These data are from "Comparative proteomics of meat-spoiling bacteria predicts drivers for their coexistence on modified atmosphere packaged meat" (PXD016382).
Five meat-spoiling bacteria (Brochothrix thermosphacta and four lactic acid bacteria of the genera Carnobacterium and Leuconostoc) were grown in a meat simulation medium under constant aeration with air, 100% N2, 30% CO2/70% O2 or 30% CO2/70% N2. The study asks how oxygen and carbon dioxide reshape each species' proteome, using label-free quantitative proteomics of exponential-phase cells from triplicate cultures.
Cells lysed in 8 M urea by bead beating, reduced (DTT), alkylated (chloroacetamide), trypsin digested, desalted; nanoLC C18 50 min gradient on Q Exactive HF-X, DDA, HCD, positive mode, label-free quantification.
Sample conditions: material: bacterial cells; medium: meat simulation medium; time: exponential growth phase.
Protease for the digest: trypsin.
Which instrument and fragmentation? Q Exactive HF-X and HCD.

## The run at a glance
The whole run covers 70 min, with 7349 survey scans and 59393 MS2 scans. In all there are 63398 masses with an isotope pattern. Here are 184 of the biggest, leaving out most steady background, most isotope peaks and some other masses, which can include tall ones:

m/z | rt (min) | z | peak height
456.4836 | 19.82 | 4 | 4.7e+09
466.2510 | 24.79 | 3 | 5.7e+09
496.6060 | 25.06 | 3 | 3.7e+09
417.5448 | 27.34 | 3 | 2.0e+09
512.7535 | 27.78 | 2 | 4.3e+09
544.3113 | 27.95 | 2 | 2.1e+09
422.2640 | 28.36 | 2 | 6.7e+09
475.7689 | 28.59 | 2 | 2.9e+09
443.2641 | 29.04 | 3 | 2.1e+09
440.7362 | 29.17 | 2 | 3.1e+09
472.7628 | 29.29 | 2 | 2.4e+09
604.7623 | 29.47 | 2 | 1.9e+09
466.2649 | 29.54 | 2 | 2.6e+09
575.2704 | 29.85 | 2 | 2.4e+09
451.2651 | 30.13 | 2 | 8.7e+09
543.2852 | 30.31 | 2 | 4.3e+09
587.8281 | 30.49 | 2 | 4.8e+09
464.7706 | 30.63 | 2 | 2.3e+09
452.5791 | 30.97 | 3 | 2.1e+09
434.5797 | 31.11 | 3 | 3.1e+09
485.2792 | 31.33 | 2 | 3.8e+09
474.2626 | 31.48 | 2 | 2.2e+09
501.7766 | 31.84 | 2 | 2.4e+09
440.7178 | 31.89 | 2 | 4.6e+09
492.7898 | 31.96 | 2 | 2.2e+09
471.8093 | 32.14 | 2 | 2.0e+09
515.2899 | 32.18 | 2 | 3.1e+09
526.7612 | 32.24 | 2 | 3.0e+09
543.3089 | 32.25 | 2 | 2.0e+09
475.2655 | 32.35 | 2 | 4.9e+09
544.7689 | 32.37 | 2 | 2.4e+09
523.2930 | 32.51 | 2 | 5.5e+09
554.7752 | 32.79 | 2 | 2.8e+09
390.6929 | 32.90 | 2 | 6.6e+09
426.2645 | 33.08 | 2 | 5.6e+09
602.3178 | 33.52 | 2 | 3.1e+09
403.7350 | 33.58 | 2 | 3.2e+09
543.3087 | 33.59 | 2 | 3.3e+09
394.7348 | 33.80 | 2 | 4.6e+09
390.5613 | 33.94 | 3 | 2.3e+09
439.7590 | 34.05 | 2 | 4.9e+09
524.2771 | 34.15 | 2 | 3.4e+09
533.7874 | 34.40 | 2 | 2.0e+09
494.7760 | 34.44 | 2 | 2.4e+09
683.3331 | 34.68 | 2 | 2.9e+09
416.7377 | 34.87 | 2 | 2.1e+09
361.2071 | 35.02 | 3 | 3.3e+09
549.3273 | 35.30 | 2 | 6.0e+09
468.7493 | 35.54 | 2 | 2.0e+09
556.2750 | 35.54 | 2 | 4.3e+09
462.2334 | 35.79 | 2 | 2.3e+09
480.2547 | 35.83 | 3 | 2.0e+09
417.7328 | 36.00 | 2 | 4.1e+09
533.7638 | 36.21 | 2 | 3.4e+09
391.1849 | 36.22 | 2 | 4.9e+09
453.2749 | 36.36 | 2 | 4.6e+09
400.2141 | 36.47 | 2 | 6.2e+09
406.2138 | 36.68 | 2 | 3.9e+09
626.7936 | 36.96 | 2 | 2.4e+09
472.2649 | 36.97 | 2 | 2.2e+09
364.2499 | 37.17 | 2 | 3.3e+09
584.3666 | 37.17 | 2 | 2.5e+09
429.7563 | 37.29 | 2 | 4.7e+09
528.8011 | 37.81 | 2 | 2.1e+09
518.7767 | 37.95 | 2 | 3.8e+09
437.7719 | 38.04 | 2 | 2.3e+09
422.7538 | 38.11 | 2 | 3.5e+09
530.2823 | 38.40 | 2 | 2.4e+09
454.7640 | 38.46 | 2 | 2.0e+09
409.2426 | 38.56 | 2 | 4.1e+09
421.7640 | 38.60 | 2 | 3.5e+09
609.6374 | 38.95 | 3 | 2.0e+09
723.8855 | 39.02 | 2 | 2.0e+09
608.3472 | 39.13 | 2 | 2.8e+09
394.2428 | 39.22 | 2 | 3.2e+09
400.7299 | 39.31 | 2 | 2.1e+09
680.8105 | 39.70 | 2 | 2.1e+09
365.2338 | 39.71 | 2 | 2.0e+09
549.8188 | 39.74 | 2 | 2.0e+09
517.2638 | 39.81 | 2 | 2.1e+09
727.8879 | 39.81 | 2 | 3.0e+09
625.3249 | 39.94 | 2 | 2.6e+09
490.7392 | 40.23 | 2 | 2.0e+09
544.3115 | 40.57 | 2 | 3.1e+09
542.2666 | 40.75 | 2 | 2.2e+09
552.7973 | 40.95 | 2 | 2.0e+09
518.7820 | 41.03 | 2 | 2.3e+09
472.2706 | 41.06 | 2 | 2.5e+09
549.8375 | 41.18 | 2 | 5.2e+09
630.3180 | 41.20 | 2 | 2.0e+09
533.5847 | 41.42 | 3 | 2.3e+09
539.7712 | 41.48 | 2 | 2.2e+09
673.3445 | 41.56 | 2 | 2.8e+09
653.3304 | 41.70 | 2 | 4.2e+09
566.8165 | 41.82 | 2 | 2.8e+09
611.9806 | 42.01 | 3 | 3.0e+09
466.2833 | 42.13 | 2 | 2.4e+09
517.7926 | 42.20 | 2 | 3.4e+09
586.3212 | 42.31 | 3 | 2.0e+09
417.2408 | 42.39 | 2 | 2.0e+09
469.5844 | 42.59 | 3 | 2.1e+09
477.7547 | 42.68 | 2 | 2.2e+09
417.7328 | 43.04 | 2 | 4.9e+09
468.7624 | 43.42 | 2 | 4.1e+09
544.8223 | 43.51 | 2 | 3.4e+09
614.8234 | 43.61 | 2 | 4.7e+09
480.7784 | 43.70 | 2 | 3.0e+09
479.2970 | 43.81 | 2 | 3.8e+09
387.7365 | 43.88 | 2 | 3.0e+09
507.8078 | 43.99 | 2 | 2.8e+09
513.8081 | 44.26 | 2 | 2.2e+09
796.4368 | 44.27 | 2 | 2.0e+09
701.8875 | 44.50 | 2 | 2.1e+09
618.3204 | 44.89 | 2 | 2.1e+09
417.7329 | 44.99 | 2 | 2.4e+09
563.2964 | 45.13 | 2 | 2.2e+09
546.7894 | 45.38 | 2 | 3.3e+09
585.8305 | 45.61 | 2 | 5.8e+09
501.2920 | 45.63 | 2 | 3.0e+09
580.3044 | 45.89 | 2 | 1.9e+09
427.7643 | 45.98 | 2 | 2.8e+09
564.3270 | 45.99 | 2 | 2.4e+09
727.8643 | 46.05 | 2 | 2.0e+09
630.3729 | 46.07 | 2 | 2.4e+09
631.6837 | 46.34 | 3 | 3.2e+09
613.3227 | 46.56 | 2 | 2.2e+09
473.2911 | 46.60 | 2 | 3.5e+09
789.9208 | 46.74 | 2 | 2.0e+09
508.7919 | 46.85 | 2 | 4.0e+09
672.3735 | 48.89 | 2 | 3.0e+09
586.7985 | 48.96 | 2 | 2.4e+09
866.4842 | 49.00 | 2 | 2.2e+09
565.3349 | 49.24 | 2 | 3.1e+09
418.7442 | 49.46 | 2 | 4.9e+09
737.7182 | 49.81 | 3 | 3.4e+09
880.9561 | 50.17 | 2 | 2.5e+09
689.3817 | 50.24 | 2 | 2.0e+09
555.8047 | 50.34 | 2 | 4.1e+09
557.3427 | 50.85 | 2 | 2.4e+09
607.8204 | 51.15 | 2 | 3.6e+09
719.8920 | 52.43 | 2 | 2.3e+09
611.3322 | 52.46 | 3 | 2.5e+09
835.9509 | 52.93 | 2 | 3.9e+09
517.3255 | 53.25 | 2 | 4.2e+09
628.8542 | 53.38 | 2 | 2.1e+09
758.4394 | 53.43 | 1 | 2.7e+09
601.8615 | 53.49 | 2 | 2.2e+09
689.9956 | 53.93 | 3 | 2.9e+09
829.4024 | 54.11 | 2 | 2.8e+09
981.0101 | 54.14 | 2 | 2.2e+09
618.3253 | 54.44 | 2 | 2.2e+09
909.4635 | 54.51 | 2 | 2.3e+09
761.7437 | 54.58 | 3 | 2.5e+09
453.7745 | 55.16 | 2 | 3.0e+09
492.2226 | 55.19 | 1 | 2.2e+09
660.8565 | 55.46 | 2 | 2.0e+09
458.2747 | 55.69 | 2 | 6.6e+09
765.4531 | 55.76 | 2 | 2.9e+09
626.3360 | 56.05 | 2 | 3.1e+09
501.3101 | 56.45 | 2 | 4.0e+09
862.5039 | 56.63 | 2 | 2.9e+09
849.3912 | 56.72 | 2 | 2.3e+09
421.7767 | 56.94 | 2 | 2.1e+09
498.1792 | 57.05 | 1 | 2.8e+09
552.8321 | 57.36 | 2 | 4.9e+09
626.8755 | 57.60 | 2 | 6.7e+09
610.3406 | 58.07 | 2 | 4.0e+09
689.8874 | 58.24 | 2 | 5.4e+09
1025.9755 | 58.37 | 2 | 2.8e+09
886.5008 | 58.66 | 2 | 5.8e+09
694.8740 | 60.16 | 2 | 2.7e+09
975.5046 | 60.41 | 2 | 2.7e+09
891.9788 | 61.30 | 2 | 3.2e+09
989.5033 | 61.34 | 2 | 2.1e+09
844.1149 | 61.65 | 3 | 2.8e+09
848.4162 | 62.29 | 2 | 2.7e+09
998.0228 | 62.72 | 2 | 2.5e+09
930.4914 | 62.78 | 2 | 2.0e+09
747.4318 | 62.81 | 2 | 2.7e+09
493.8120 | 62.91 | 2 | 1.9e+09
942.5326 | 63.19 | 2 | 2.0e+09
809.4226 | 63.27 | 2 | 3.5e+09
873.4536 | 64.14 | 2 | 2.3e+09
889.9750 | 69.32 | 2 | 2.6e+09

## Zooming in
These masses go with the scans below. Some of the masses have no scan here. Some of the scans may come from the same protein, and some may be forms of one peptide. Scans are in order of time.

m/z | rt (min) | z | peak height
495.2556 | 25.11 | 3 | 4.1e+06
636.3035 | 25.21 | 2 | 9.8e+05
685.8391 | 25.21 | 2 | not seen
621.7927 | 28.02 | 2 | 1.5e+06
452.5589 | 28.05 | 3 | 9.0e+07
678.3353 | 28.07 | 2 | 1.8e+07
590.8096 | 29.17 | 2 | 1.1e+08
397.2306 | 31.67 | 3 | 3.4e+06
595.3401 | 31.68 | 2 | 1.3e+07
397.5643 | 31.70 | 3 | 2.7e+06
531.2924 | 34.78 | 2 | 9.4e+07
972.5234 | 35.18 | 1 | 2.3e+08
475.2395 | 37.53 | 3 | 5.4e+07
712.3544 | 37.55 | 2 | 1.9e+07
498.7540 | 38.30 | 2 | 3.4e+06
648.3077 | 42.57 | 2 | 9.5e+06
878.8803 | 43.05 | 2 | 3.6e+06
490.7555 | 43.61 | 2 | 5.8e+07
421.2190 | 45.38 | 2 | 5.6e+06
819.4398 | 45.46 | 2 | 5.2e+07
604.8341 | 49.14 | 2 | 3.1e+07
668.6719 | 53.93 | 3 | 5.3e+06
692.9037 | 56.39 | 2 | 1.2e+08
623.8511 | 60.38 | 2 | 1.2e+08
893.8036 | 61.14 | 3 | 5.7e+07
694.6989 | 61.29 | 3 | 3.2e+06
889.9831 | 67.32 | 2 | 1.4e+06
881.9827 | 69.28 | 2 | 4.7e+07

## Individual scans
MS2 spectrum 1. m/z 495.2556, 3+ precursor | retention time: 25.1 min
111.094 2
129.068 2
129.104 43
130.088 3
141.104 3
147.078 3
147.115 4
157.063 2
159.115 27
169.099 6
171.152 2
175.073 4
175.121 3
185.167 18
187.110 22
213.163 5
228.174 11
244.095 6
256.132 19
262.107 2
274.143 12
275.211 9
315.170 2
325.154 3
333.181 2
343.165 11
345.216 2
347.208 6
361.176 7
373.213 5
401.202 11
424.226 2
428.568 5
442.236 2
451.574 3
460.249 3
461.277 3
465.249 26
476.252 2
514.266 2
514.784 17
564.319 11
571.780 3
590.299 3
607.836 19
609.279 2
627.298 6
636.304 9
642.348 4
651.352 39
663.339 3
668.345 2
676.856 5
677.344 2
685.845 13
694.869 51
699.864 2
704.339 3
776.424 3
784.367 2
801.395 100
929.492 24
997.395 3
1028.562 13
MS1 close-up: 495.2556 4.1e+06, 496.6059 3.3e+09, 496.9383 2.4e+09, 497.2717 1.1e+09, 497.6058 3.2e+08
Rank 1: IVEDNHLSDADKK [0.90]
From: ABC transporter ATP-binding protein (KIJ12_01440, A0A9Q3SUA7)
Fragment annotation:
y1-H2O: 129.104
y1-NH3: 130.088
y1: 147.115
a2: 185.167
y3-NH3++: 187.110
b2: 213.163
y2: 275.211
y3-NH3: 373.213
y4: 461.277
y9++: 514.266
y10++: 571.780
y11-H2O++: 627.298
y11++: 636.304
y6: 663.339
y12++: 685.845
y7: 776.424

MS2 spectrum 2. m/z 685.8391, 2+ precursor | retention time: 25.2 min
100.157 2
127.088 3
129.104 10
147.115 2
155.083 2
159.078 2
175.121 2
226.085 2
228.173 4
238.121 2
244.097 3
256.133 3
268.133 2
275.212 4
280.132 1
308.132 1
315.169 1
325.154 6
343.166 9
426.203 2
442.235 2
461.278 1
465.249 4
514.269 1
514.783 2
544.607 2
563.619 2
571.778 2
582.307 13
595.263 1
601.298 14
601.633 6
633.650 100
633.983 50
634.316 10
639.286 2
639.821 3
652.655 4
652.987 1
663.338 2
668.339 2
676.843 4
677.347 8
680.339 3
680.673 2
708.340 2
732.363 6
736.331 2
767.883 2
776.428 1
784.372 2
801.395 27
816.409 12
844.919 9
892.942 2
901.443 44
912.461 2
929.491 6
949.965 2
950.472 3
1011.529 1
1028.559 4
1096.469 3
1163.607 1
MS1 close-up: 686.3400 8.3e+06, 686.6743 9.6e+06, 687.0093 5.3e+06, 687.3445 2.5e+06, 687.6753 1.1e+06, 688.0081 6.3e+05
Compared with scan 1, this peptide measures about 113.08 Da lighter. Recurring here: scan 1's y1, y2, y4, y6, y7, y9++ and y10++.
Rank 1: VEDNHLSDADKK [0.90]
From: ABC transporter ATP-binding protein (KIJ12_01440, A0A9Q3SUA7)
Fragment annotation:
y1-H2O: 129.104
y1: 147.115
y2: 275.212
y4: 461.278
y9++: 514.269
y10++: 571.778
y6: 663.338
b6: 708.340
y7: 776.428
b10: 1096.469

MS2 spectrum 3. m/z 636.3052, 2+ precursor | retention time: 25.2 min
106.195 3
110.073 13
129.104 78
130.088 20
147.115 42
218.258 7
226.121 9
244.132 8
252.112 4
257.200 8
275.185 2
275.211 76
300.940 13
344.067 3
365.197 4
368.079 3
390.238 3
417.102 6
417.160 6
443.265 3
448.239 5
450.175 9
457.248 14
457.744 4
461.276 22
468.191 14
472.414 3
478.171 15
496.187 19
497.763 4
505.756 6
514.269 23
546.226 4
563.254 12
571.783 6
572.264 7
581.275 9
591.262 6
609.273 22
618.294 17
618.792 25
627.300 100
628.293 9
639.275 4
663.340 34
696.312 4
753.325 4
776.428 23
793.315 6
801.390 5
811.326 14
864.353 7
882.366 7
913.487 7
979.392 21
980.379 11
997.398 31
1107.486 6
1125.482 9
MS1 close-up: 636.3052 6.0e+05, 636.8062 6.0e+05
Compared with scan 2, this peptide measures about 99.07 Da lighter. The peaks in common include scan 2's y1, y2, y4, y6, y7, y9++ and y10++. Shifted by that mass: that scan's b6 to 609.273 (b5 here), b10 to 997.398 (b9 here).
Rank 1: EDNHLSDADKK [0.99]
From: ABC transporter ATP-binding protein (KIJ12_01440, A0A9Q3SUA7)
Fragment annotation:
Imm-H: 110.073
y1-H2O: 129.104
y1-NH3: 130.088
y1: 147.115
int DK: 244.132
int NH: 252.112
y2-H2O: 257.200
y2: 275.211
int NHL: 365.197
y3: 390.238
y4-H2O: 443.265
y8-H2O++: 448.239
y8++: 457.248
y4: 461.276
a4: 468.191
b4-H2O: 478.171
b4: 496.187
y9-NH3++: 505.756
y9++: 514.269
b10++: 563.254
y10++: 571.783
a5: 581.275
b5-H2O: 591.262
b5: 609.273
precursor-H2O++: 627.300
y6: 663.340
b6: 696.312
y7: 776.428
b7-H2O: 793.315
b7: 811.326
b8-H2O: 864.353
b8: 882.366
y8: 913.487
b9-H2O: 979.392
b9-NH3: 980.379
b9: 997.398
b10-H2O: 1107.486
b10: 1125.482

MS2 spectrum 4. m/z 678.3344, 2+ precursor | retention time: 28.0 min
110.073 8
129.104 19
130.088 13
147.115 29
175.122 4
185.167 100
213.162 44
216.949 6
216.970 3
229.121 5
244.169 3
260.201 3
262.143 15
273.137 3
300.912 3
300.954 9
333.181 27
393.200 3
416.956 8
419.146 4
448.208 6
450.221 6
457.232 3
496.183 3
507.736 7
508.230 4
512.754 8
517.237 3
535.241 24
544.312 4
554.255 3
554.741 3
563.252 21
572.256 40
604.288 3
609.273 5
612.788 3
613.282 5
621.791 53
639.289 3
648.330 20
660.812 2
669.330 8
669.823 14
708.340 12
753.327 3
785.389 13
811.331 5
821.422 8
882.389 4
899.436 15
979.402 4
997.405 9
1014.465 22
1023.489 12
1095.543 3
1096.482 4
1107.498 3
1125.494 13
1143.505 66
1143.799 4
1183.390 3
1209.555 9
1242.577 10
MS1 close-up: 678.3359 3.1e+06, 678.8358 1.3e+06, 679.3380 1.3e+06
Compared with scan 1, the neutral mass is about 128.09 Da lighter. Recurring here: scan 1's b2 and y1. Shifted by that mass, divided by the ion's charge: scan 1's y4 to 333.181 (y3 here), y6 to 535.241 (y5 here), y7 to 648.330 (y6 here), y9++ to 450.221 (y8++ here), y10++ to 507.736 (y9++ here).
Rank 1: IVEDNHLSDADK [0.99]
From: ABC transporter ATP-binding protein (KIJ12_01440, A0A9Q3SUA7)
Fragment annotation:
Imm-H: 110.073
y1-H2O: 129.104
y1-NH3: 130.088
y1: 147.115
a2: 185.167
b2: 213.162
int VE: 229.121
y2: 262.143
y3: 333.181
y7++: 393.200
y4: 448.208
y8++: 450.221
b4: 457.232
int EDNH: 496.183
y9++: 507.736
y5-H2O: 517.237
y5: 535.241
b5-NH3: 554.255
y10-H2O++: 563.252
y10++: 572.256
y11-H2O++: 612.788
y11-NH3++: 613.282
y11++: 621.791
y6: 648.330
precursor-H2O++: 669.330
precursor-NH3++: 669.823
b6: 708.340
y7: 785.389
b7: 821.422
y8: 899.436
y9: 1014.465
b9: 1023.489
y10-H2O: 1125.494
y10: 1143.505
b11: 1209.555
y11: 1242.577

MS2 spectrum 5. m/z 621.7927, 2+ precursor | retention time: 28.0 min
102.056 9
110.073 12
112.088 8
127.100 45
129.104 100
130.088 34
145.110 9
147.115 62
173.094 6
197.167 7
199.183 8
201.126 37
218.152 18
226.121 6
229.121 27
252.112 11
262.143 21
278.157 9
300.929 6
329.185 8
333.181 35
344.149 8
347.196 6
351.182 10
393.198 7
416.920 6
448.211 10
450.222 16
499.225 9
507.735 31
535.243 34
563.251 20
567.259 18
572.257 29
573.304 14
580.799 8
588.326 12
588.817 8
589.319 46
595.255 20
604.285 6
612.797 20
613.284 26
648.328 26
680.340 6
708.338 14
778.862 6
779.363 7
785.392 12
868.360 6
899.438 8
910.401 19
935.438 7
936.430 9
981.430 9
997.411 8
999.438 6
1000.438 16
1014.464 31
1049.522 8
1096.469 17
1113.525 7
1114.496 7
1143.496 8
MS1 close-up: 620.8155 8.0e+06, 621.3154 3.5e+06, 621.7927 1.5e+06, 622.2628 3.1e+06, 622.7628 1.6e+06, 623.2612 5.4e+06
Against scan 4, the neutral mass is about 113.08 Da lighter. The peaks in common include that scan's y6, y7, y7++, y8, y8++, y9, y9++ and y10++. Moved by the same mass: scan 4's b4 to 344.149 (b3 here), b6 to 595.255 (b5 here), b7 to 708.338 (b6 here), b9 to 910.401 (b8 here), b11 to 1096.469 (b10 here).
Rank 1: VEDNHLSDADK [0.99]
From: ABC transporter ATP-binding protein (KIJ12_01440, A0A9Q3SUA7)
Fragment annotation:
Imm-E: 102.056
Imm-H: 110.073
y1-H2O: 129.104
y1-NH3: 130.088
y1: 147.115
a2: 201.126
b2: 229.121
int NH: 252.112
y2: 262.143
y3: 333.181
b3: 344.149
y7++: 393.198
y4: 448.211
y8++: 450.222
y9-NH3++: 499.225
y9++: 507.735
y5: 535.243
y10-H2O++: 563.251
a5: 567.259
y10++: 572.257
b5: 595.255
precursor-NH3++: 613.284
y6: 648.328
b6: 708.338
y7: 785.392
y8: 899.438
b8: 910.401
y9: 1014.464
b10: 1096.469

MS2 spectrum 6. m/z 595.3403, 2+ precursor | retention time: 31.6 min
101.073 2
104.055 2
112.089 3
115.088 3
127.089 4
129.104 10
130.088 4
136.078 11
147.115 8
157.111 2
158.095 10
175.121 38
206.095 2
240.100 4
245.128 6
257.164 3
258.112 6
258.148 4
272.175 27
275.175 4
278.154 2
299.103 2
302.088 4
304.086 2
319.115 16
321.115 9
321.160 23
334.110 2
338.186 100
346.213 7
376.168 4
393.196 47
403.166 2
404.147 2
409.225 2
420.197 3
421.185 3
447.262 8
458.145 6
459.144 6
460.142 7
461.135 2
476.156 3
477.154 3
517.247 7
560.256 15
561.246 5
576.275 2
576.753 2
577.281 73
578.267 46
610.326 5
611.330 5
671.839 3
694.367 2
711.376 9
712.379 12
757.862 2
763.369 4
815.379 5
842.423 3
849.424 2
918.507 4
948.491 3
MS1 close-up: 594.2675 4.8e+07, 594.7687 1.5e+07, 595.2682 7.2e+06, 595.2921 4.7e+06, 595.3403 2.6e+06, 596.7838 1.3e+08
Rank 1: KIVYTPTDPR [0.90]
From: ABC transporter ATP-binding protein (KIJ12_01440, A0A9Q3SUA7)
Fragment annotation:
Imm-R-NH3: 112.089
Imm-Y: 136.078
y1-H2O: 157.111
y1-NH3: 158.095
y1: 175.121
y2: 272.175
y7: 849.424
b8: 918.507
y8: 948.491

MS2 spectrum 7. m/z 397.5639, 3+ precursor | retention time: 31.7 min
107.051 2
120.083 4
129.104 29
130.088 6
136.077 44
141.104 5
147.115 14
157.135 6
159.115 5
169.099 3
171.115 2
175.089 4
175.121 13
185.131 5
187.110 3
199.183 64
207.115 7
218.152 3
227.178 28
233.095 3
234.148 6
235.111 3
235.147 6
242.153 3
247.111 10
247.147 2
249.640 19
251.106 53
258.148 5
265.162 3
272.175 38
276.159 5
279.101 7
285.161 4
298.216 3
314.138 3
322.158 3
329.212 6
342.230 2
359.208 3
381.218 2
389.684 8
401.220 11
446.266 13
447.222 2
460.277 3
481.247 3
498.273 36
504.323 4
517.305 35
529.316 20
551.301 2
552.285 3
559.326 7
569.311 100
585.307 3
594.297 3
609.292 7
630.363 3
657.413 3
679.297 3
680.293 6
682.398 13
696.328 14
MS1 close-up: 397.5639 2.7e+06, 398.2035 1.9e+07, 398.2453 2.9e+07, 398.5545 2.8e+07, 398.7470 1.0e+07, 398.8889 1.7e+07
Rank 1: none found

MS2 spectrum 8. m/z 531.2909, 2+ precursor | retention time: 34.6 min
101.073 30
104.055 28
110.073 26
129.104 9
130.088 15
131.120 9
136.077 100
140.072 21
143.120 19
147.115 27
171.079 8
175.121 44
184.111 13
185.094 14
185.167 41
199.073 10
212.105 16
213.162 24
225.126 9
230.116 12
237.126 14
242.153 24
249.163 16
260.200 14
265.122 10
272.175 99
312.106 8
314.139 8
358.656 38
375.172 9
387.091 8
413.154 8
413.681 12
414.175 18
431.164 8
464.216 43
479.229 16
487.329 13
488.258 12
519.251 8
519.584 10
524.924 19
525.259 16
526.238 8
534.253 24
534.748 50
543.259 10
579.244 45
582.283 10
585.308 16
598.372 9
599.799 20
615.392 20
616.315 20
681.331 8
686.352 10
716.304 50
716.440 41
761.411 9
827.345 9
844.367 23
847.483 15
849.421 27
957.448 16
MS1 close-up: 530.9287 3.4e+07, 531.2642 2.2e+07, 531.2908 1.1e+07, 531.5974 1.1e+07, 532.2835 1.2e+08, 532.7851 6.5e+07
Against scan 6, this peptide measures about 128.10 Da lighter. Recurring here: scan 6's y1, y2 and y7.
Rank 1: IVYTPTDPR [0.99]
From: ABC transporter ATP-binding protein (KIJ12_01440, A0A9Q3SUA7)
Fragment annotation:
Imm-Y: 136.077
y1: 175.121
a2: 185.167
b2: 213.162
y2: 272.175
int PTD: 314.139
y5: 585.308
y6: 686.352
y7: 849.421

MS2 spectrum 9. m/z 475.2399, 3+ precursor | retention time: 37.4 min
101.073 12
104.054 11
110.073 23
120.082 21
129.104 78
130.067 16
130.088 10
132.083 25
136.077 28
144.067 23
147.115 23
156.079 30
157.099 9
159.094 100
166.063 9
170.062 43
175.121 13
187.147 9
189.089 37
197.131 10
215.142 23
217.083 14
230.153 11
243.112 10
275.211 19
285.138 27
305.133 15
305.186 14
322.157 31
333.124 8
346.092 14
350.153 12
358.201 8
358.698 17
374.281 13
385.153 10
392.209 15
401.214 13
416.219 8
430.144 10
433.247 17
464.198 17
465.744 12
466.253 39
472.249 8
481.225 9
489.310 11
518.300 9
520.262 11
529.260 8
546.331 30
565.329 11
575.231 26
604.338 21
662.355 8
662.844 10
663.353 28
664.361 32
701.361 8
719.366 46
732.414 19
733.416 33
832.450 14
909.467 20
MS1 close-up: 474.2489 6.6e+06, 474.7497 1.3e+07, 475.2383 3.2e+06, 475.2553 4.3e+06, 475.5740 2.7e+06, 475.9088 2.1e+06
Rank 1: WYNQLDDDVKK [0.99]
From: ABC transporter ATP-binding protein (KIJ12_01440, A0A9Q3SUA7)
Fragment annotation:
Imm-Q: 101.073
y1-H2O: 129.104
y1-NH3: 130.088
Imm-Y: 136.077
y1: 147.115
Imm-W: 159.094
y2: 275.211
a2: 322.157
int DDD: 346.092
b2: 350.153
y3: 374.281
b3: 464.198
y8-NH3++: 472.249
y4: 489.310
b4-NH3: 575.231
y5: 604.338
y6-H2O: 701.361
y6: 719.366
y7: 832.450

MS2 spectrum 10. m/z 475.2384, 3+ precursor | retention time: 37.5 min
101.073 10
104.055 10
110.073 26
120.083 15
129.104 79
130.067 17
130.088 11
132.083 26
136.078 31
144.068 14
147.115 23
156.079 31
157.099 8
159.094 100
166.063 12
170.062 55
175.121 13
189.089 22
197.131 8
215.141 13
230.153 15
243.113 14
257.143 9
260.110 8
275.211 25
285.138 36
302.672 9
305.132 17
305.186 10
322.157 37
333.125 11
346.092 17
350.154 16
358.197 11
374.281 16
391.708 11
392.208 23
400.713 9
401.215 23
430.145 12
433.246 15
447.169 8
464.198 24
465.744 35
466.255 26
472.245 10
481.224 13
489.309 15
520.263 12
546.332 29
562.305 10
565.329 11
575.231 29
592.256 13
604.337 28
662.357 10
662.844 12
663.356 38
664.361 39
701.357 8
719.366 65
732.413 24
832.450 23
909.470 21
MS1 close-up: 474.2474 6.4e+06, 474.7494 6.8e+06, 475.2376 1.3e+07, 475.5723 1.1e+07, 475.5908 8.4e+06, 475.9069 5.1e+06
Same precursor as scan 9 and at about the same time. The peaks in common include scan 9's b3, y1, y2, y3, y4, y5, y6 and y7.
Rank 1: WYNQLDDDVKK [0.99]
From: ABC transporter ATP-binding protein (KIJ12_01440, A0A9Q3SUA7)
Fragment annotation:
Imm-Q: 101.073
y1-H2O: 129.104
y1-NH3: 130.088
Imm-Y: 136.078
y1: 147.115
Imm-W: 159.094
y2: 275.211
y5++: 302.672
a2: 322.157
int DDD: 346.092
b2: 350.154
y3: 374.281
b3-NH3: 447.169
b3: 464.198
y8-NH3++: 472.245
y4: 489.309
b4-NH3: 575.231
b4: 592.256
y5: 604.337
y6-H2O: 701.357
y6: 719.366
y7: 832.450

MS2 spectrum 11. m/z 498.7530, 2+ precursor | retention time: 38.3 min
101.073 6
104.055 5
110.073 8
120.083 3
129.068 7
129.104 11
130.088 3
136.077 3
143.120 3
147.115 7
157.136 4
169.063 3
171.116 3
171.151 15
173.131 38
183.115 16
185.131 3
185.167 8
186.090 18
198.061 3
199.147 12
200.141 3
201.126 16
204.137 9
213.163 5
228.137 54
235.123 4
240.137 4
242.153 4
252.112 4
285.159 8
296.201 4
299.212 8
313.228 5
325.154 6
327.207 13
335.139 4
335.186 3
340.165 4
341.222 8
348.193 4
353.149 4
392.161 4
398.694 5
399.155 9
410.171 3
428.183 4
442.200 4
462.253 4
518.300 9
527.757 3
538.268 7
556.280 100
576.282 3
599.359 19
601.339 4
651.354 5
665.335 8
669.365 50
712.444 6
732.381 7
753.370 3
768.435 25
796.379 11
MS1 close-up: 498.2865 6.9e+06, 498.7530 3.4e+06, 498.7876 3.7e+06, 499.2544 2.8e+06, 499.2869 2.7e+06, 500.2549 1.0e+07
Rank 1: SLMM(ox)GLSNK [0.98]
From: ABC transporter ATP-binding protein (KIJ12_01440, A0A9Q3SUA7)
Fragment annotation:
Imm-M: 104.055
y1-H2O: 129.104
y1-NH3: 130.088
y1: 147.115
a2: 173.131
b2-H2O: 183.115
b2: 201.126
y3: 348.193
y7++: 398.694
y5: 518.300
y6-CH4SO: 601.339
y6: 665.335
y7-CH4SO: 732.381
y7: 796.379

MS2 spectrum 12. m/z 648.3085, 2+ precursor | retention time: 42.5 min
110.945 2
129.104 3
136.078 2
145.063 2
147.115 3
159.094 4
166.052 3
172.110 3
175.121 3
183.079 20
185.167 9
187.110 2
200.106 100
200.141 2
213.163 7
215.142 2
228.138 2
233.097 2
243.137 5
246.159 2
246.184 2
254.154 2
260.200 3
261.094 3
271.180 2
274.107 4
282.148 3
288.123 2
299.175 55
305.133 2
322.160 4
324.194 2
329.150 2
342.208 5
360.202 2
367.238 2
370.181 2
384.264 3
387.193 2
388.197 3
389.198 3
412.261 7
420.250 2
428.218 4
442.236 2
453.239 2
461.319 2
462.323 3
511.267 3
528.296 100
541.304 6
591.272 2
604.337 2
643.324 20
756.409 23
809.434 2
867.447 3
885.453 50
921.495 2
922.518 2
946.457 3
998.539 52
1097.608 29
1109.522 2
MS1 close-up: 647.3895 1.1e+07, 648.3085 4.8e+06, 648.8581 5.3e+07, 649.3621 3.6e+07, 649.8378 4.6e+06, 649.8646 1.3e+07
Compared with scan 10, the neutral mass is about 128.09 Da lighter. The peaks in common include that scan's y1. Moved by the same mass: scan 10's y3 to 246.184 (y2 here), y6 to 591.272 (y5 here).
Rank 1: WYNQLDDDVK [0.90]
From: ABC transporter ATP-binding protein (KIJ12_01440, A0A9Q3SUA7)
Fragment annotation:
y1-H2O: 129.104
Imm-Y: 136.078
y1: 147.115
Imm-W: 159.094
y2: 246.184
a2: 322.160
y5: 591.272
y8: 946.457
y9: 1109.522
Probable co-eluting peptide: AQVIEIDPANAR, charge 2, m/z 648.86; its peaks: y1 175.121, b2 200.106, y2 246.159, b3 299.175, y3 360.202, b4 412.261, y5 528.296, b5 541.304, y6 643.324, y7 756.409, y8 885.453, y9 998.539, y10 1097.608

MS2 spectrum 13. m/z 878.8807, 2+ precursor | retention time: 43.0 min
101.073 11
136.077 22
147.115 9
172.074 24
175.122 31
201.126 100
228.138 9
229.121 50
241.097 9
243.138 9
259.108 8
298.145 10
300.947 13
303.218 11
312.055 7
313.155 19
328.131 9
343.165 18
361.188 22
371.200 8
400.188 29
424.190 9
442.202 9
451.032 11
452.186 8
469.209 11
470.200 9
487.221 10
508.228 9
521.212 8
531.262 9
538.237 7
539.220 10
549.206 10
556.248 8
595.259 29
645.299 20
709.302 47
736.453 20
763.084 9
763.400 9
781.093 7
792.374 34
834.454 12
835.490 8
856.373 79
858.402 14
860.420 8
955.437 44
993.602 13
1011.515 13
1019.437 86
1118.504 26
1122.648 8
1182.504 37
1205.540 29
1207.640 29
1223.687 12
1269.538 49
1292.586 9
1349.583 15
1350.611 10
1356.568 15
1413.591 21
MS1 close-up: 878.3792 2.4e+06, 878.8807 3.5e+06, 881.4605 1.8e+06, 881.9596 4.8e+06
Rank 1: unassigned

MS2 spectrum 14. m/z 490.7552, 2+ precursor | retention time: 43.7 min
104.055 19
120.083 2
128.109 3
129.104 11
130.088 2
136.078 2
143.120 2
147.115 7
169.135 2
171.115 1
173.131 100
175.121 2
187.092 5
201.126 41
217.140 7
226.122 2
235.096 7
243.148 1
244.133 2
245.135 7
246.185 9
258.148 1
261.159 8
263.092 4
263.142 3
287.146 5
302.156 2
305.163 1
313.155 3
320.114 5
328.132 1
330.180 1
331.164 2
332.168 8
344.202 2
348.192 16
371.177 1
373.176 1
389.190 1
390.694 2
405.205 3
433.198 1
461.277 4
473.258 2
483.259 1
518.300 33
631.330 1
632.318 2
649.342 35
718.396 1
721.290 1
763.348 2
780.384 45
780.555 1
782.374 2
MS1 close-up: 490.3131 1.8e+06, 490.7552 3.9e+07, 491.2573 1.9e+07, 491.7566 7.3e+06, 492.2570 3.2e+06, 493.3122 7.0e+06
Relative to scan 11, this peptide measures about 16.00 Da lighter. Shared peaks include scan 11's b2, y1, y3 and y5. Shifted by that mass, divided by the ion's charge: that scan's y6 to 649.342, y7 to 780.384, y7++ to 390.694.
Rank 1: SLMMGLSNK [0.99]
From: ABC transporter ATP-binding protein (KIJ12_01440, A0A9Q3SUA7)
Fragment annotation:
Imm-M: 104.055
y1-H2O: 129.104
y1-NH3: 130.088
int GL-CO: 143.120
y1: 147.115
int GL: 171.115
a2: 173.131
b2: 201.126
int LM-CO: 217.140
int MM-CO: 235.096
y2-H2O: 243.148
y2-NH3: 244.133
int LM: 245.135
int GLS: 258.148
y2: 261.159
int MM: 263.092
int MGL: 302.156
int MMG: 320.114
y3-H2O: 330.180
y3-NH3: 331.164
b3: 332.168
y3: 348.192
int MGLS: 389.190
y7++: 390.694
int LMMG: 433.198
y4: 461.277
y5: 518.300
y6-H2O: 631.330
y6-NH3: 632.318
y6: 649.342
y7: 780.384

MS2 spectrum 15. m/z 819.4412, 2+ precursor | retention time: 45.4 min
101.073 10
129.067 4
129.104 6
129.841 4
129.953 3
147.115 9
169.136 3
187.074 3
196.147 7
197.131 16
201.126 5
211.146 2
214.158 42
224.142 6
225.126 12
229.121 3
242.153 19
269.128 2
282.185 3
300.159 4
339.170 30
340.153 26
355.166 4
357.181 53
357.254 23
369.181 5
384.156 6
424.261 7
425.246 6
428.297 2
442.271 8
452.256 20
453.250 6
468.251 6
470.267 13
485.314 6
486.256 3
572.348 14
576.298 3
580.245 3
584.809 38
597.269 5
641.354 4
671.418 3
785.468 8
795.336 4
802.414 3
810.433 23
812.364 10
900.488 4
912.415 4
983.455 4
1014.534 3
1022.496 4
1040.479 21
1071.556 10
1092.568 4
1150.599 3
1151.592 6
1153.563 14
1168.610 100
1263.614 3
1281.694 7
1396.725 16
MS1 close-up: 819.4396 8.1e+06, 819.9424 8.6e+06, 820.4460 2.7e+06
Rank 1: QIDLPGNDNVSGAPLK [0.99]
From: ABC transporter ATP-binding protein (KIJ12_01440, A0A9Q3SUA7)
Fragment annotation:
a1: 101.073
int GA: 129.067
y1-H2O: 129.104
y1: 147.115
int ID-CO: 201.126
int LP: 211.146
a2: 214.158
b2-H2O: 224.142
b2-NH3: 225.126
int ID: 229.121
b2: 242.153
int PGN: 269.128
int APL: 282.185
b3-H2O: 339.170
b3-NH3: 340.153
b3: 357.181
y3: 357.254
int PGND: 384.156
y4: 428.297
a4: 442.271
b4-H2O: 452.256
b4: 470.267
y5: 485.314
y6: 572.348
y12-NH3++: 576.298
y12++: 584.809
int PGNDNV: 597.269
y13++: 641.354
y7: 671.418
y8: 785.468
precursor-H2O++: 810.433
y9: 900.488
y10: 1014.534
y11: 1071.556
y12-H2O: 1150.599
y12-NH3: 1151.592
b11: 1153.563
y12: 1168.610
b13-H2O: 1263.614
y13: 1281.694
y14: 1396.725
Probable co-eluting peptide: GELSVIGATTQDEYR, charge 2, m/z 819.91; its peaks: b2 187.074, b3 300.159, y7 912.415, y8 983.455, y9 1040.479

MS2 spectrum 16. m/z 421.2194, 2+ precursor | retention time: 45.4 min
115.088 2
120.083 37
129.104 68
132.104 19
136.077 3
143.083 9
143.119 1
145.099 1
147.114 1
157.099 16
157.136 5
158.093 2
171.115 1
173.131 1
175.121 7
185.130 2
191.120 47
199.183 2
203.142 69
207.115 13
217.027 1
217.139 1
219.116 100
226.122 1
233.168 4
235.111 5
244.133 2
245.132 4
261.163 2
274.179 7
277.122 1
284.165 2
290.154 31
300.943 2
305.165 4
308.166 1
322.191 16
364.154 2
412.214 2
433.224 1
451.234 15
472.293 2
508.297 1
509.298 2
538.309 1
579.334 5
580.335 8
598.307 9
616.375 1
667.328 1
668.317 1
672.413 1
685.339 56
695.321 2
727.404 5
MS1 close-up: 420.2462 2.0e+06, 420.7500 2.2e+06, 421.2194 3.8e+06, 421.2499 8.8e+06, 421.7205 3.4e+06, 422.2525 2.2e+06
Rank 1: GVSFEFR [0.99]
From: Cytochrome d ubiquinol oxidase subunit II (cydB, A0A9Q3SUX3)
Fragment annotation:
Imm-F: 120.083
a2: 129.104
b2: 157.099
y1-NH3: 158.093
y1: 175.121
b3-H2O: 226.122
b3: 244.133
y2-NH3: 305.165
y2: 322.191
int SFE: 364.154
precursor-H2O++: 412.214
y3-H2O: 433.224
y3: 451.234
y4: 598.307
y5-H2O: 667.328
y5-NH3: 668.317
y5: 685.339

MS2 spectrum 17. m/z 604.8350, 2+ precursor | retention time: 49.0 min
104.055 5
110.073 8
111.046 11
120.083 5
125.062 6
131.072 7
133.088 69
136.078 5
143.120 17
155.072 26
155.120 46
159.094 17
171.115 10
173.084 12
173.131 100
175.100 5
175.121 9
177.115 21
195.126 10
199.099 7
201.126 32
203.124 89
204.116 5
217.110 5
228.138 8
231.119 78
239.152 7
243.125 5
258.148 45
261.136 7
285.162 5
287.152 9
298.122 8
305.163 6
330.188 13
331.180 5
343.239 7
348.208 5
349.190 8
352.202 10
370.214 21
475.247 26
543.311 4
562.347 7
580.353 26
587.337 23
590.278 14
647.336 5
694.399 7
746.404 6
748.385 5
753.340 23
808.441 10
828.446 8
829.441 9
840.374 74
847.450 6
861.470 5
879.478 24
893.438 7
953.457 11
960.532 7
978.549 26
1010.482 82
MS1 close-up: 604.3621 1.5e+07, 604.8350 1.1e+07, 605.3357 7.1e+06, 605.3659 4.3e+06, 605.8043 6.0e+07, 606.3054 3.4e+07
Rank 1: VMVANNPLHTL [0.99]
From: Cytochrome d ubiquinol oxidase subunit II (cydB, A0A9Q3SUX3)
Fragment annotation:
Imm-M: 104.055
Imm-H: 110.073
a2: 203.124
b2: 231.119
b3: 330.188
int PLH: 348.208
y3-H2O: 352.202
y3: 370.214
y5-H2O: 562.347
y5: 580.353
y6: 694.399
y7: 808.441
y8-H2O: 861.470
y8: 879.478
y9-H2O: 960.532
y9: 978.549

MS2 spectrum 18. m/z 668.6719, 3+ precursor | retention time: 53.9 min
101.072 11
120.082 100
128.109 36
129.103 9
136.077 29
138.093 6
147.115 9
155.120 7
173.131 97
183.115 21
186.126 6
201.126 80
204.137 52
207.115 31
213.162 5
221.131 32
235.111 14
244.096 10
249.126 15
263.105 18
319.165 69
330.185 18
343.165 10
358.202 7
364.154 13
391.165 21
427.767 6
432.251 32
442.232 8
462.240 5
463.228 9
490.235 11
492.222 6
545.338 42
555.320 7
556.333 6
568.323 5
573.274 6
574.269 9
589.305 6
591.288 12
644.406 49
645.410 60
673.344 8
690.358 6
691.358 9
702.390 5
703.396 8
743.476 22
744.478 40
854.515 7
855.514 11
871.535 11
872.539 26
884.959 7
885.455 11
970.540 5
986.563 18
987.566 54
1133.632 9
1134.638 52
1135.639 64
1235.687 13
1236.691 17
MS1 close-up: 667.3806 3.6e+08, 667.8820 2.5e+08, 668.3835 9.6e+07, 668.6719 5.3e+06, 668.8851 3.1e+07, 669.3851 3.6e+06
Rank 1: unknown

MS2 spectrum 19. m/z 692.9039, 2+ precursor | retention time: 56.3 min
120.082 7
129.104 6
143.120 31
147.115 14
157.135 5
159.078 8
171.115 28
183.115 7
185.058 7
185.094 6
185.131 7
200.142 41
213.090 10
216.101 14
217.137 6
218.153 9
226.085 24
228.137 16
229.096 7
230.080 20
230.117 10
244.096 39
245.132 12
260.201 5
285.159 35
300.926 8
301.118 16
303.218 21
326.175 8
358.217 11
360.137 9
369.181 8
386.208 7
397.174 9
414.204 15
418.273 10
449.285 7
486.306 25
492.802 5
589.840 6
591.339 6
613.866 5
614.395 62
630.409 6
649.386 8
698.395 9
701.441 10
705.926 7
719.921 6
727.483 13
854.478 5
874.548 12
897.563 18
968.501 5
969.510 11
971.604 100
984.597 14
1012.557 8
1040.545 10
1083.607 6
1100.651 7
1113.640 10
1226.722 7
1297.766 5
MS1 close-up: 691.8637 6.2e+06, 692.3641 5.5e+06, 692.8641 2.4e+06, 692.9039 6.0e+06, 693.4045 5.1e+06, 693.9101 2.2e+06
Rank 1: GLNEPFLPVSIAK [0.99]
From: ABC transporter ATP-binding protein (KIJ12_01440, A0A9Q3SUA7)
Fragment annotation:
Imm-F: 120.082
y1-H2O: 129.104
a2: 143.120
y1: 147.115
int IA-CO: 157.135
b2: 171.115
int IA: 185.131
y2-H2O: 200.142
int NE-CO: 216.101
int PF-CO: 217.137
y2: 218.153
int NE-H2O: 226.085
int LN: 228.137
int NE: 244.096
int PF: 245.132
b3: 285.159
int PFL: 358.217
a4: 386.208
b4-NH3: 397.174
b4: 414.204
y4: 418.273
y9++: 486.306
y6: 614.395
y7: 727.483
y8: 874.548
y9: 971.604
y10: 1100.651

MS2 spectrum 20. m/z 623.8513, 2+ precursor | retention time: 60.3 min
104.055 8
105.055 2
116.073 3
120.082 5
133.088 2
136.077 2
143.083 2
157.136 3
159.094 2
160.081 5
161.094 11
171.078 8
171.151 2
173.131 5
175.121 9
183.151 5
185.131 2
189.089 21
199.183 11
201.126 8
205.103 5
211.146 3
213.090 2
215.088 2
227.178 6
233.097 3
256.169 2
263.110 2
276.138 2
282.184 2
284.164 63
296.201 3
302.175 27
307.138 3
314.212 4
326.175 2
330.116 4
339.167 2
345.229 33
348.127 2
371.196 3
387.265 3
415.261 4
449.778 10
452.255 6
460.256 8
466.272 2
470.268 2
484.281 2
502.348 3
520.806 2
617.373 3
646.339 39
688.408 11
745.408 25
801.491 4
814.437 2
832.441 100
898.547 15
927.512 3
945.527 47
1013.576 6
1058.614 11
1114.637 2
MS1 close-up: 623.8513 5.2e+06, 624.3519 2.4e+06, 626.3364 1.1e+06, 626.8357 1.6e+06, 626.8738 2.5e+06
Rank 1: TSLLSVWDGLR [0.99]
From: ABC transporter ATP-binding protein (KIJ12_01440, A0A9Q3SUA7)
Fragment annotation:
Imm-W: 159.094
a2: 161.094
b2-H2O: 171.078
int SL-CO: 173.131
y1: 175.121
b2: 189.089
int LL-CO: 199.183
int SL: 201.126
int LL: 227.178
b3-H2O: 284.164
int SLL-H2O: 296.201
b3: 302.175
int SLL: 314.212
y3: 345.229
a4: 387.265
b4: 415.261
y4: 460.256
b5-H2O: 484.281
y9-H2O++: 520.806
y5: 646.339
y6: 745.408
y7-H2O: 814.437
y7: 832.441
y8-H2O: 927.512
y8: 945.527
y9: 1058.614

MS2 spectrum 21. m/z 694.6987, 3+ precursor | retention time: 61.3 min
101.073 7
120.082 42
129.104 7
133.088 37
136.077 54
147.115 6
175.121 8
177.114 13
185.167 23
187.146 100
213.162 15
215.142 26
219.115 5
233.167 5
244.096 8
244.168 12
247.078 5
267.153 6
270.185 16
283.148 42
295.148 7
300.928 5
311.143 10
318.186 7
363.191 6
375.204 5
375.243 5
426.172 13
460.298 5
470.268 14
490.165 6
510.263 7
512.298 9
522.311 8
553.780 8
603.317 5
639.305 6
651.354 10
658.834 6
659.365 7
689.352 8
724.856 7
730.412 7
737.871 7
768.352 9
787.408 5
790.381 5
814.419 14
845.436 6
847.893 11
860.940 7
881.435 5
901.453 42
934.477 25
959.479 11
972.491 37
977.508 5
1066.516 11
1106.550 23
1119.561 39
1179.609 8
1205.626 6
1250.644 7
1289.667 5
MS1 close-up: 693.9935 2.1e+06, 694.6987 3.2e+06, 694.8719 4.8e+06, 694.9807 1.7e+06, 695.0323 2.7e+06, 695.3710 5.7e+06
Rank 1: TIFFVSHALGQIEEFTDK [0.99]
From: ABC transporter ATP-binding protein (KIJ12_01440, A0A9Q3SUA7)
Fragment annotation:
Imm-Q: 101.073
Imm-F: 120.082
y1-H2O: 129.104
y1: 147.115
a2: 187.146
b2: 215.142
y3: 363.191
y4: 510.263
y5: 639.305
y13++: 737.871
y6: 768.352
y14++: 787.408
y15++: 860.940
y7: 881.435
y16++: 934.477
b17-H2O++: 959.479
y9: 1066.516
y10: 1179.609
y11: 1250.644
Probable co-eluting peptide: VGIFASYESFLR, charge 2, m/z 694.87; its peaks: y1 175.121, b3 270.185, y4 522.311, y5 651.354, y6 814.419, y7 901.453, y8 972.491, y9 1119.561, y11 1289.667

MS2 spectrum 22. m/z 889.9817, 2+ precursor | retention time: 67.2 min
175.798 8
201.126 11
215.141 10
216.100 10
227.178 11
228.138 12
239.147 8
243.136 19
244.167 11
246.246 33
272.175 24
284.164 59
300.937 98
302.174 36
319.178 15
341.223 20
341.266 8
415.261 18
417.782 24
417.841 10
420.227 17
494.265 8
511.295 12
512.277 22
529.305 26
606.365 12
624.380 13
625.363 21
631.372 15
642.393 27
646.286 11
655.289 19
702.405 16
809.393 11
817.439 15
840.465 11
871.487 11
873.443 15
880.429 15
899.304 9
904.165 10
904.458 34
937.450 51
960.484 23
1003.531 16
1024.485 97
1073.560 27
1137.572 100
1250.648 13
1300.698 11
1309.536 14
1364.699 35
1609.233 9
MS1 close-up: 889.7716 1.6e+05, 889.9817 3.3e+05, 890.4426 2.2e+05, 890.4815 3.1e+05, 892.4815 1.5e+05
Rank 1: STLLNILSGALM(ox)ETSGR [0.99]
From: ABC transporter ATP-binding protein (KIJ12_01440, A0A9Q3SUA7)
Fragment annotation:
int LS: 201.126
int TL: 215.141
int SGA: 216.100
int LL: 227.178
int LN: 228.138
b3-H2O: 284.164
b3: 302.174
y3: 319.178
int LLN: 341.223
b4: 415.261
y4: 420.227
b5-H2O: 511.295
b5-NH3: 512.277
b5: 529.305
b6-H2O: 624.380
b6-NH3: 625.363
b6: 642.393
y7: 809.393
y8: 880.429
y9: 937.450
y10-CH4SO: 960.484
y10: 1024.485
y11: 1137.572
y12: 1250.648
y13-CH4SO: 1300.698
y13: 1364.699

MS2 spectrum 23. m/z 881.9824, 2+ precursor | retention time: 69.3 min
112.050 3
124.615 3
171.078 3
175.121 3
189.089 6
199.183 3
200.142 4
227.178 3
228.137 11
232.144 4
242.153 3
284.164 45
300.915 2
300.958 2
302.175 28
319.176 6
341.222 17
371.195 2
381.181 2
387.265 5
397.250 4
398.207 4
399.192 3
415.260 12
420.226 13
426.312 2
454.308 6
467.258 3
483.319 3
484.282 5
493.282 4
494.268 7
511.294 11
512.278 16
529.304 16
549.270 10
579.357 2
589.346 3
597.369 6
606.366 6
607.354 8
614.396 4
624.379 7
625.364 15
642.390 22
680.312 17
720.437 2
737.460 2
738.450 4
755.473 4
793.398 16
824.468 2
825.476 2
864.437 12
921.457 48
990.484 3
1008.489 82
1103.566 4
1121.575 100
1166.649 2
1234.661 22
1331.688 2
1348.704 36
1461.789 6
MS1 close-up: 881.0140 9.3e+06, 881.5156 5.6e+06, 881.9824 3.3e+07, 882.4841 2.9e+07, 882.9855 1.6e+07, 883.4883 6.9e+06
Compared with scan 22, this peptide measures about 16.00 Da lighter. Recurring here: scan 22's b3, b4, b5, b6, y3 and y4. Moved by the same mass: scan 22's y7 to 793.398, y8 to 864.437, y9 to 921.457, y10 to 1008.489, y11 to 1121.575.
Rank 1: STLLNILSGALMETSGR [0.99]
From: ABC transporter ATP-binding protein (KIJ12_01440, A0A9Q3SUA7)
Fragment annotation:
b2-H2O: 171.078
y1: 175.121
b2: 189.089
int LL-CO: 199.183
int LN-CO: 200.142
int LL: 227.178
int LN: 228.137
y2: 232.144
int GAL: 242.153
b3-H2O: 284.164
b3: 302.175
y3: 319.176
int LLN: 341.222
a4: 387.265
b4-H2O: 397.250
b4: 415.260
y4: 420.226
int LLNI: 454.308
b5-H2O: 511.294
b5-NH3: 512.278
b5: 529.304
y5: 549.270
a6: 614.396
b6-H2O: 624.379
b6-NH3: 625.364
b6: 642.390
y6: 680.312
b7-H2O: 737.460
b7-NH3: 738.450
b7: 755.473
y7: 793.398
b8-NH3: 825.476
y8: 864.437
y9: 921.457
y10-H2O: 990.484
y10: 1008.489
y11-H2O: 1103.566
y11: 1121.575
y12: 1234.661
y13-NH3: 1331.688
y13: 1348.704
y14: 1461.789

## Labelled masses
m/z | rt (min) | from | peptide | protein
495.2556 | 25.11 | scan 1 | IVEDNHLSDADKK | ABC transporter ATP-binding protein (A0A9Q3SUA7)
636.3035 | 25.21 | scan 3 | EDNHLSDADKK | ABC transporter ATP-binding protein (A0A9Q3SUA7)
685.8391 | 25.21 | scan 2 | VEDNHLSDADKK | ABC transporter ATP-binding protein (A0A9Q3SUA7)
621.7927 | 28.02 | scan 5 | VEDNHLSDADK | ABC transporter ATP-binding protein (A0A9Q3SUA7)
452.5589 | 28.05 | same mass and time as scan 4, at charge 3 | IVEDNHLSDADK | ABC transporter ATP-binding protein (A0A9Q3SUA7)
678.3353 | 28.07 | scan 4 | IVEDNHLSDADK | ABC transporter ATP-binding protein (A0A9Q3SUA7)
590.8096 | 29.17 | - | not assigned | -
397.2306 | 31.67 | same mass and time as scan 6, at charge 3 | KIVYTPTDPR | ABC transporter ATP-binding protein (A0A9Q3SUA7)
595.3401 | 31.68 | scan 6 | KIVYTPTDPR | ABC transporter ATP-binding protein (A0A9Q3SUA7)
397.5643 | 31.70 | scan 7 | not assigned | -
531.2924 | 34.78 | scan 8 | IVYTPTDPR | ABC transporter ATP-binding protein (A0A9Q3SUA7)
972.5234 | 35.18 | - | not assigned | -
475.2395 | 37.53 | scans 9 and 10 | WYNQLDDDVKK | ABC transporter ATP-binding protein (A0A9Q3SUA7)
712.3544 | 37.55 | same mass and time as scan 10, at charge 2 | WYNQLDDDVKK | ABC transporter ATP-binding protein (A0A9Q3SUA7)
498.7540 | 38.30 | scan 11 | SLMM(ox)GLSNK | ABC transporter ATP-binding protein (A0A9Q3SUA7)
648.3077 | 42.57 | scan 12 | WYNQLDDDVK | ABC transporter ATP-binding protein (A0A9Q3SUA7)
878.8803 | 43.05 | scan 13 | not assigned | -
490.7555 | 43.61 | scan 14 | SLMMGLSNK | ABC transporter ATP-binding protein (A0A9Q3SUA7)
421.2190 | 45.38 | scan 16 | GVSFEFR | cydB
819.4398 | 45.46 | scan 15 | QIDLPGNDNVSGAPLK | ABC transporter ATP-binding protein (A0A9Q3SUA7)
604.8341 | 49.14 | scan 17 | VMVANNPLHTL | cydB
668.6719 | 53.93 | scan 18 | not assigned | -
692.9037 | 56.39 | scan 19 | GLNEPFLPVSIAK | ABC transporter ATP-binding protein (A0A9Q3SUA7)
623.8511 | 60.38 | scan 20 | TSLLSVWDGLR | ABC transporter ATP-binding protein (A0A9Q3SUA7)
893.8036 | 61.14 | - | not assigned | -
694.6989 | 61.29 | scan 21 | TIFFVSHALGQIEEFTDK | ABC transporter ATP-binding protein (A0A9Q3SUA7)
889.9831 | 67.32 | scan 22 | STLLNILSGALM(ox)ETSGR | ABC transporter ATP-binding protein (A0A9Q3SUA7)
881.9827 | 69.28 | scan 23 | STLLNILSGALMETSGR | ABC transporter ATP-binding protein (A0A9Q3SUA7)

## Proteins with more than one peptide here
- Scans 1, 2, 3, 4, 5, 6, 8, 9, 10, 11, 12, 14, 15, 19, 20, 21, 22 and 23: 15 peptides of ABC transporter ATP-binding protein (KIJ12_01440, A0A9Q3SUA7). These scans cover residues 7-45, 106-122, 129-139, 152-160, 237-254, 282-292 and 314-326 of its 365 residues.
- Scans 16 and 17: 2 peptides of Cytochrome d ubiquinol oxidase subunit II (cydB, A0A9Q3SUX3). These scans cover residues 98-104 and 279-289 of its 337 residues.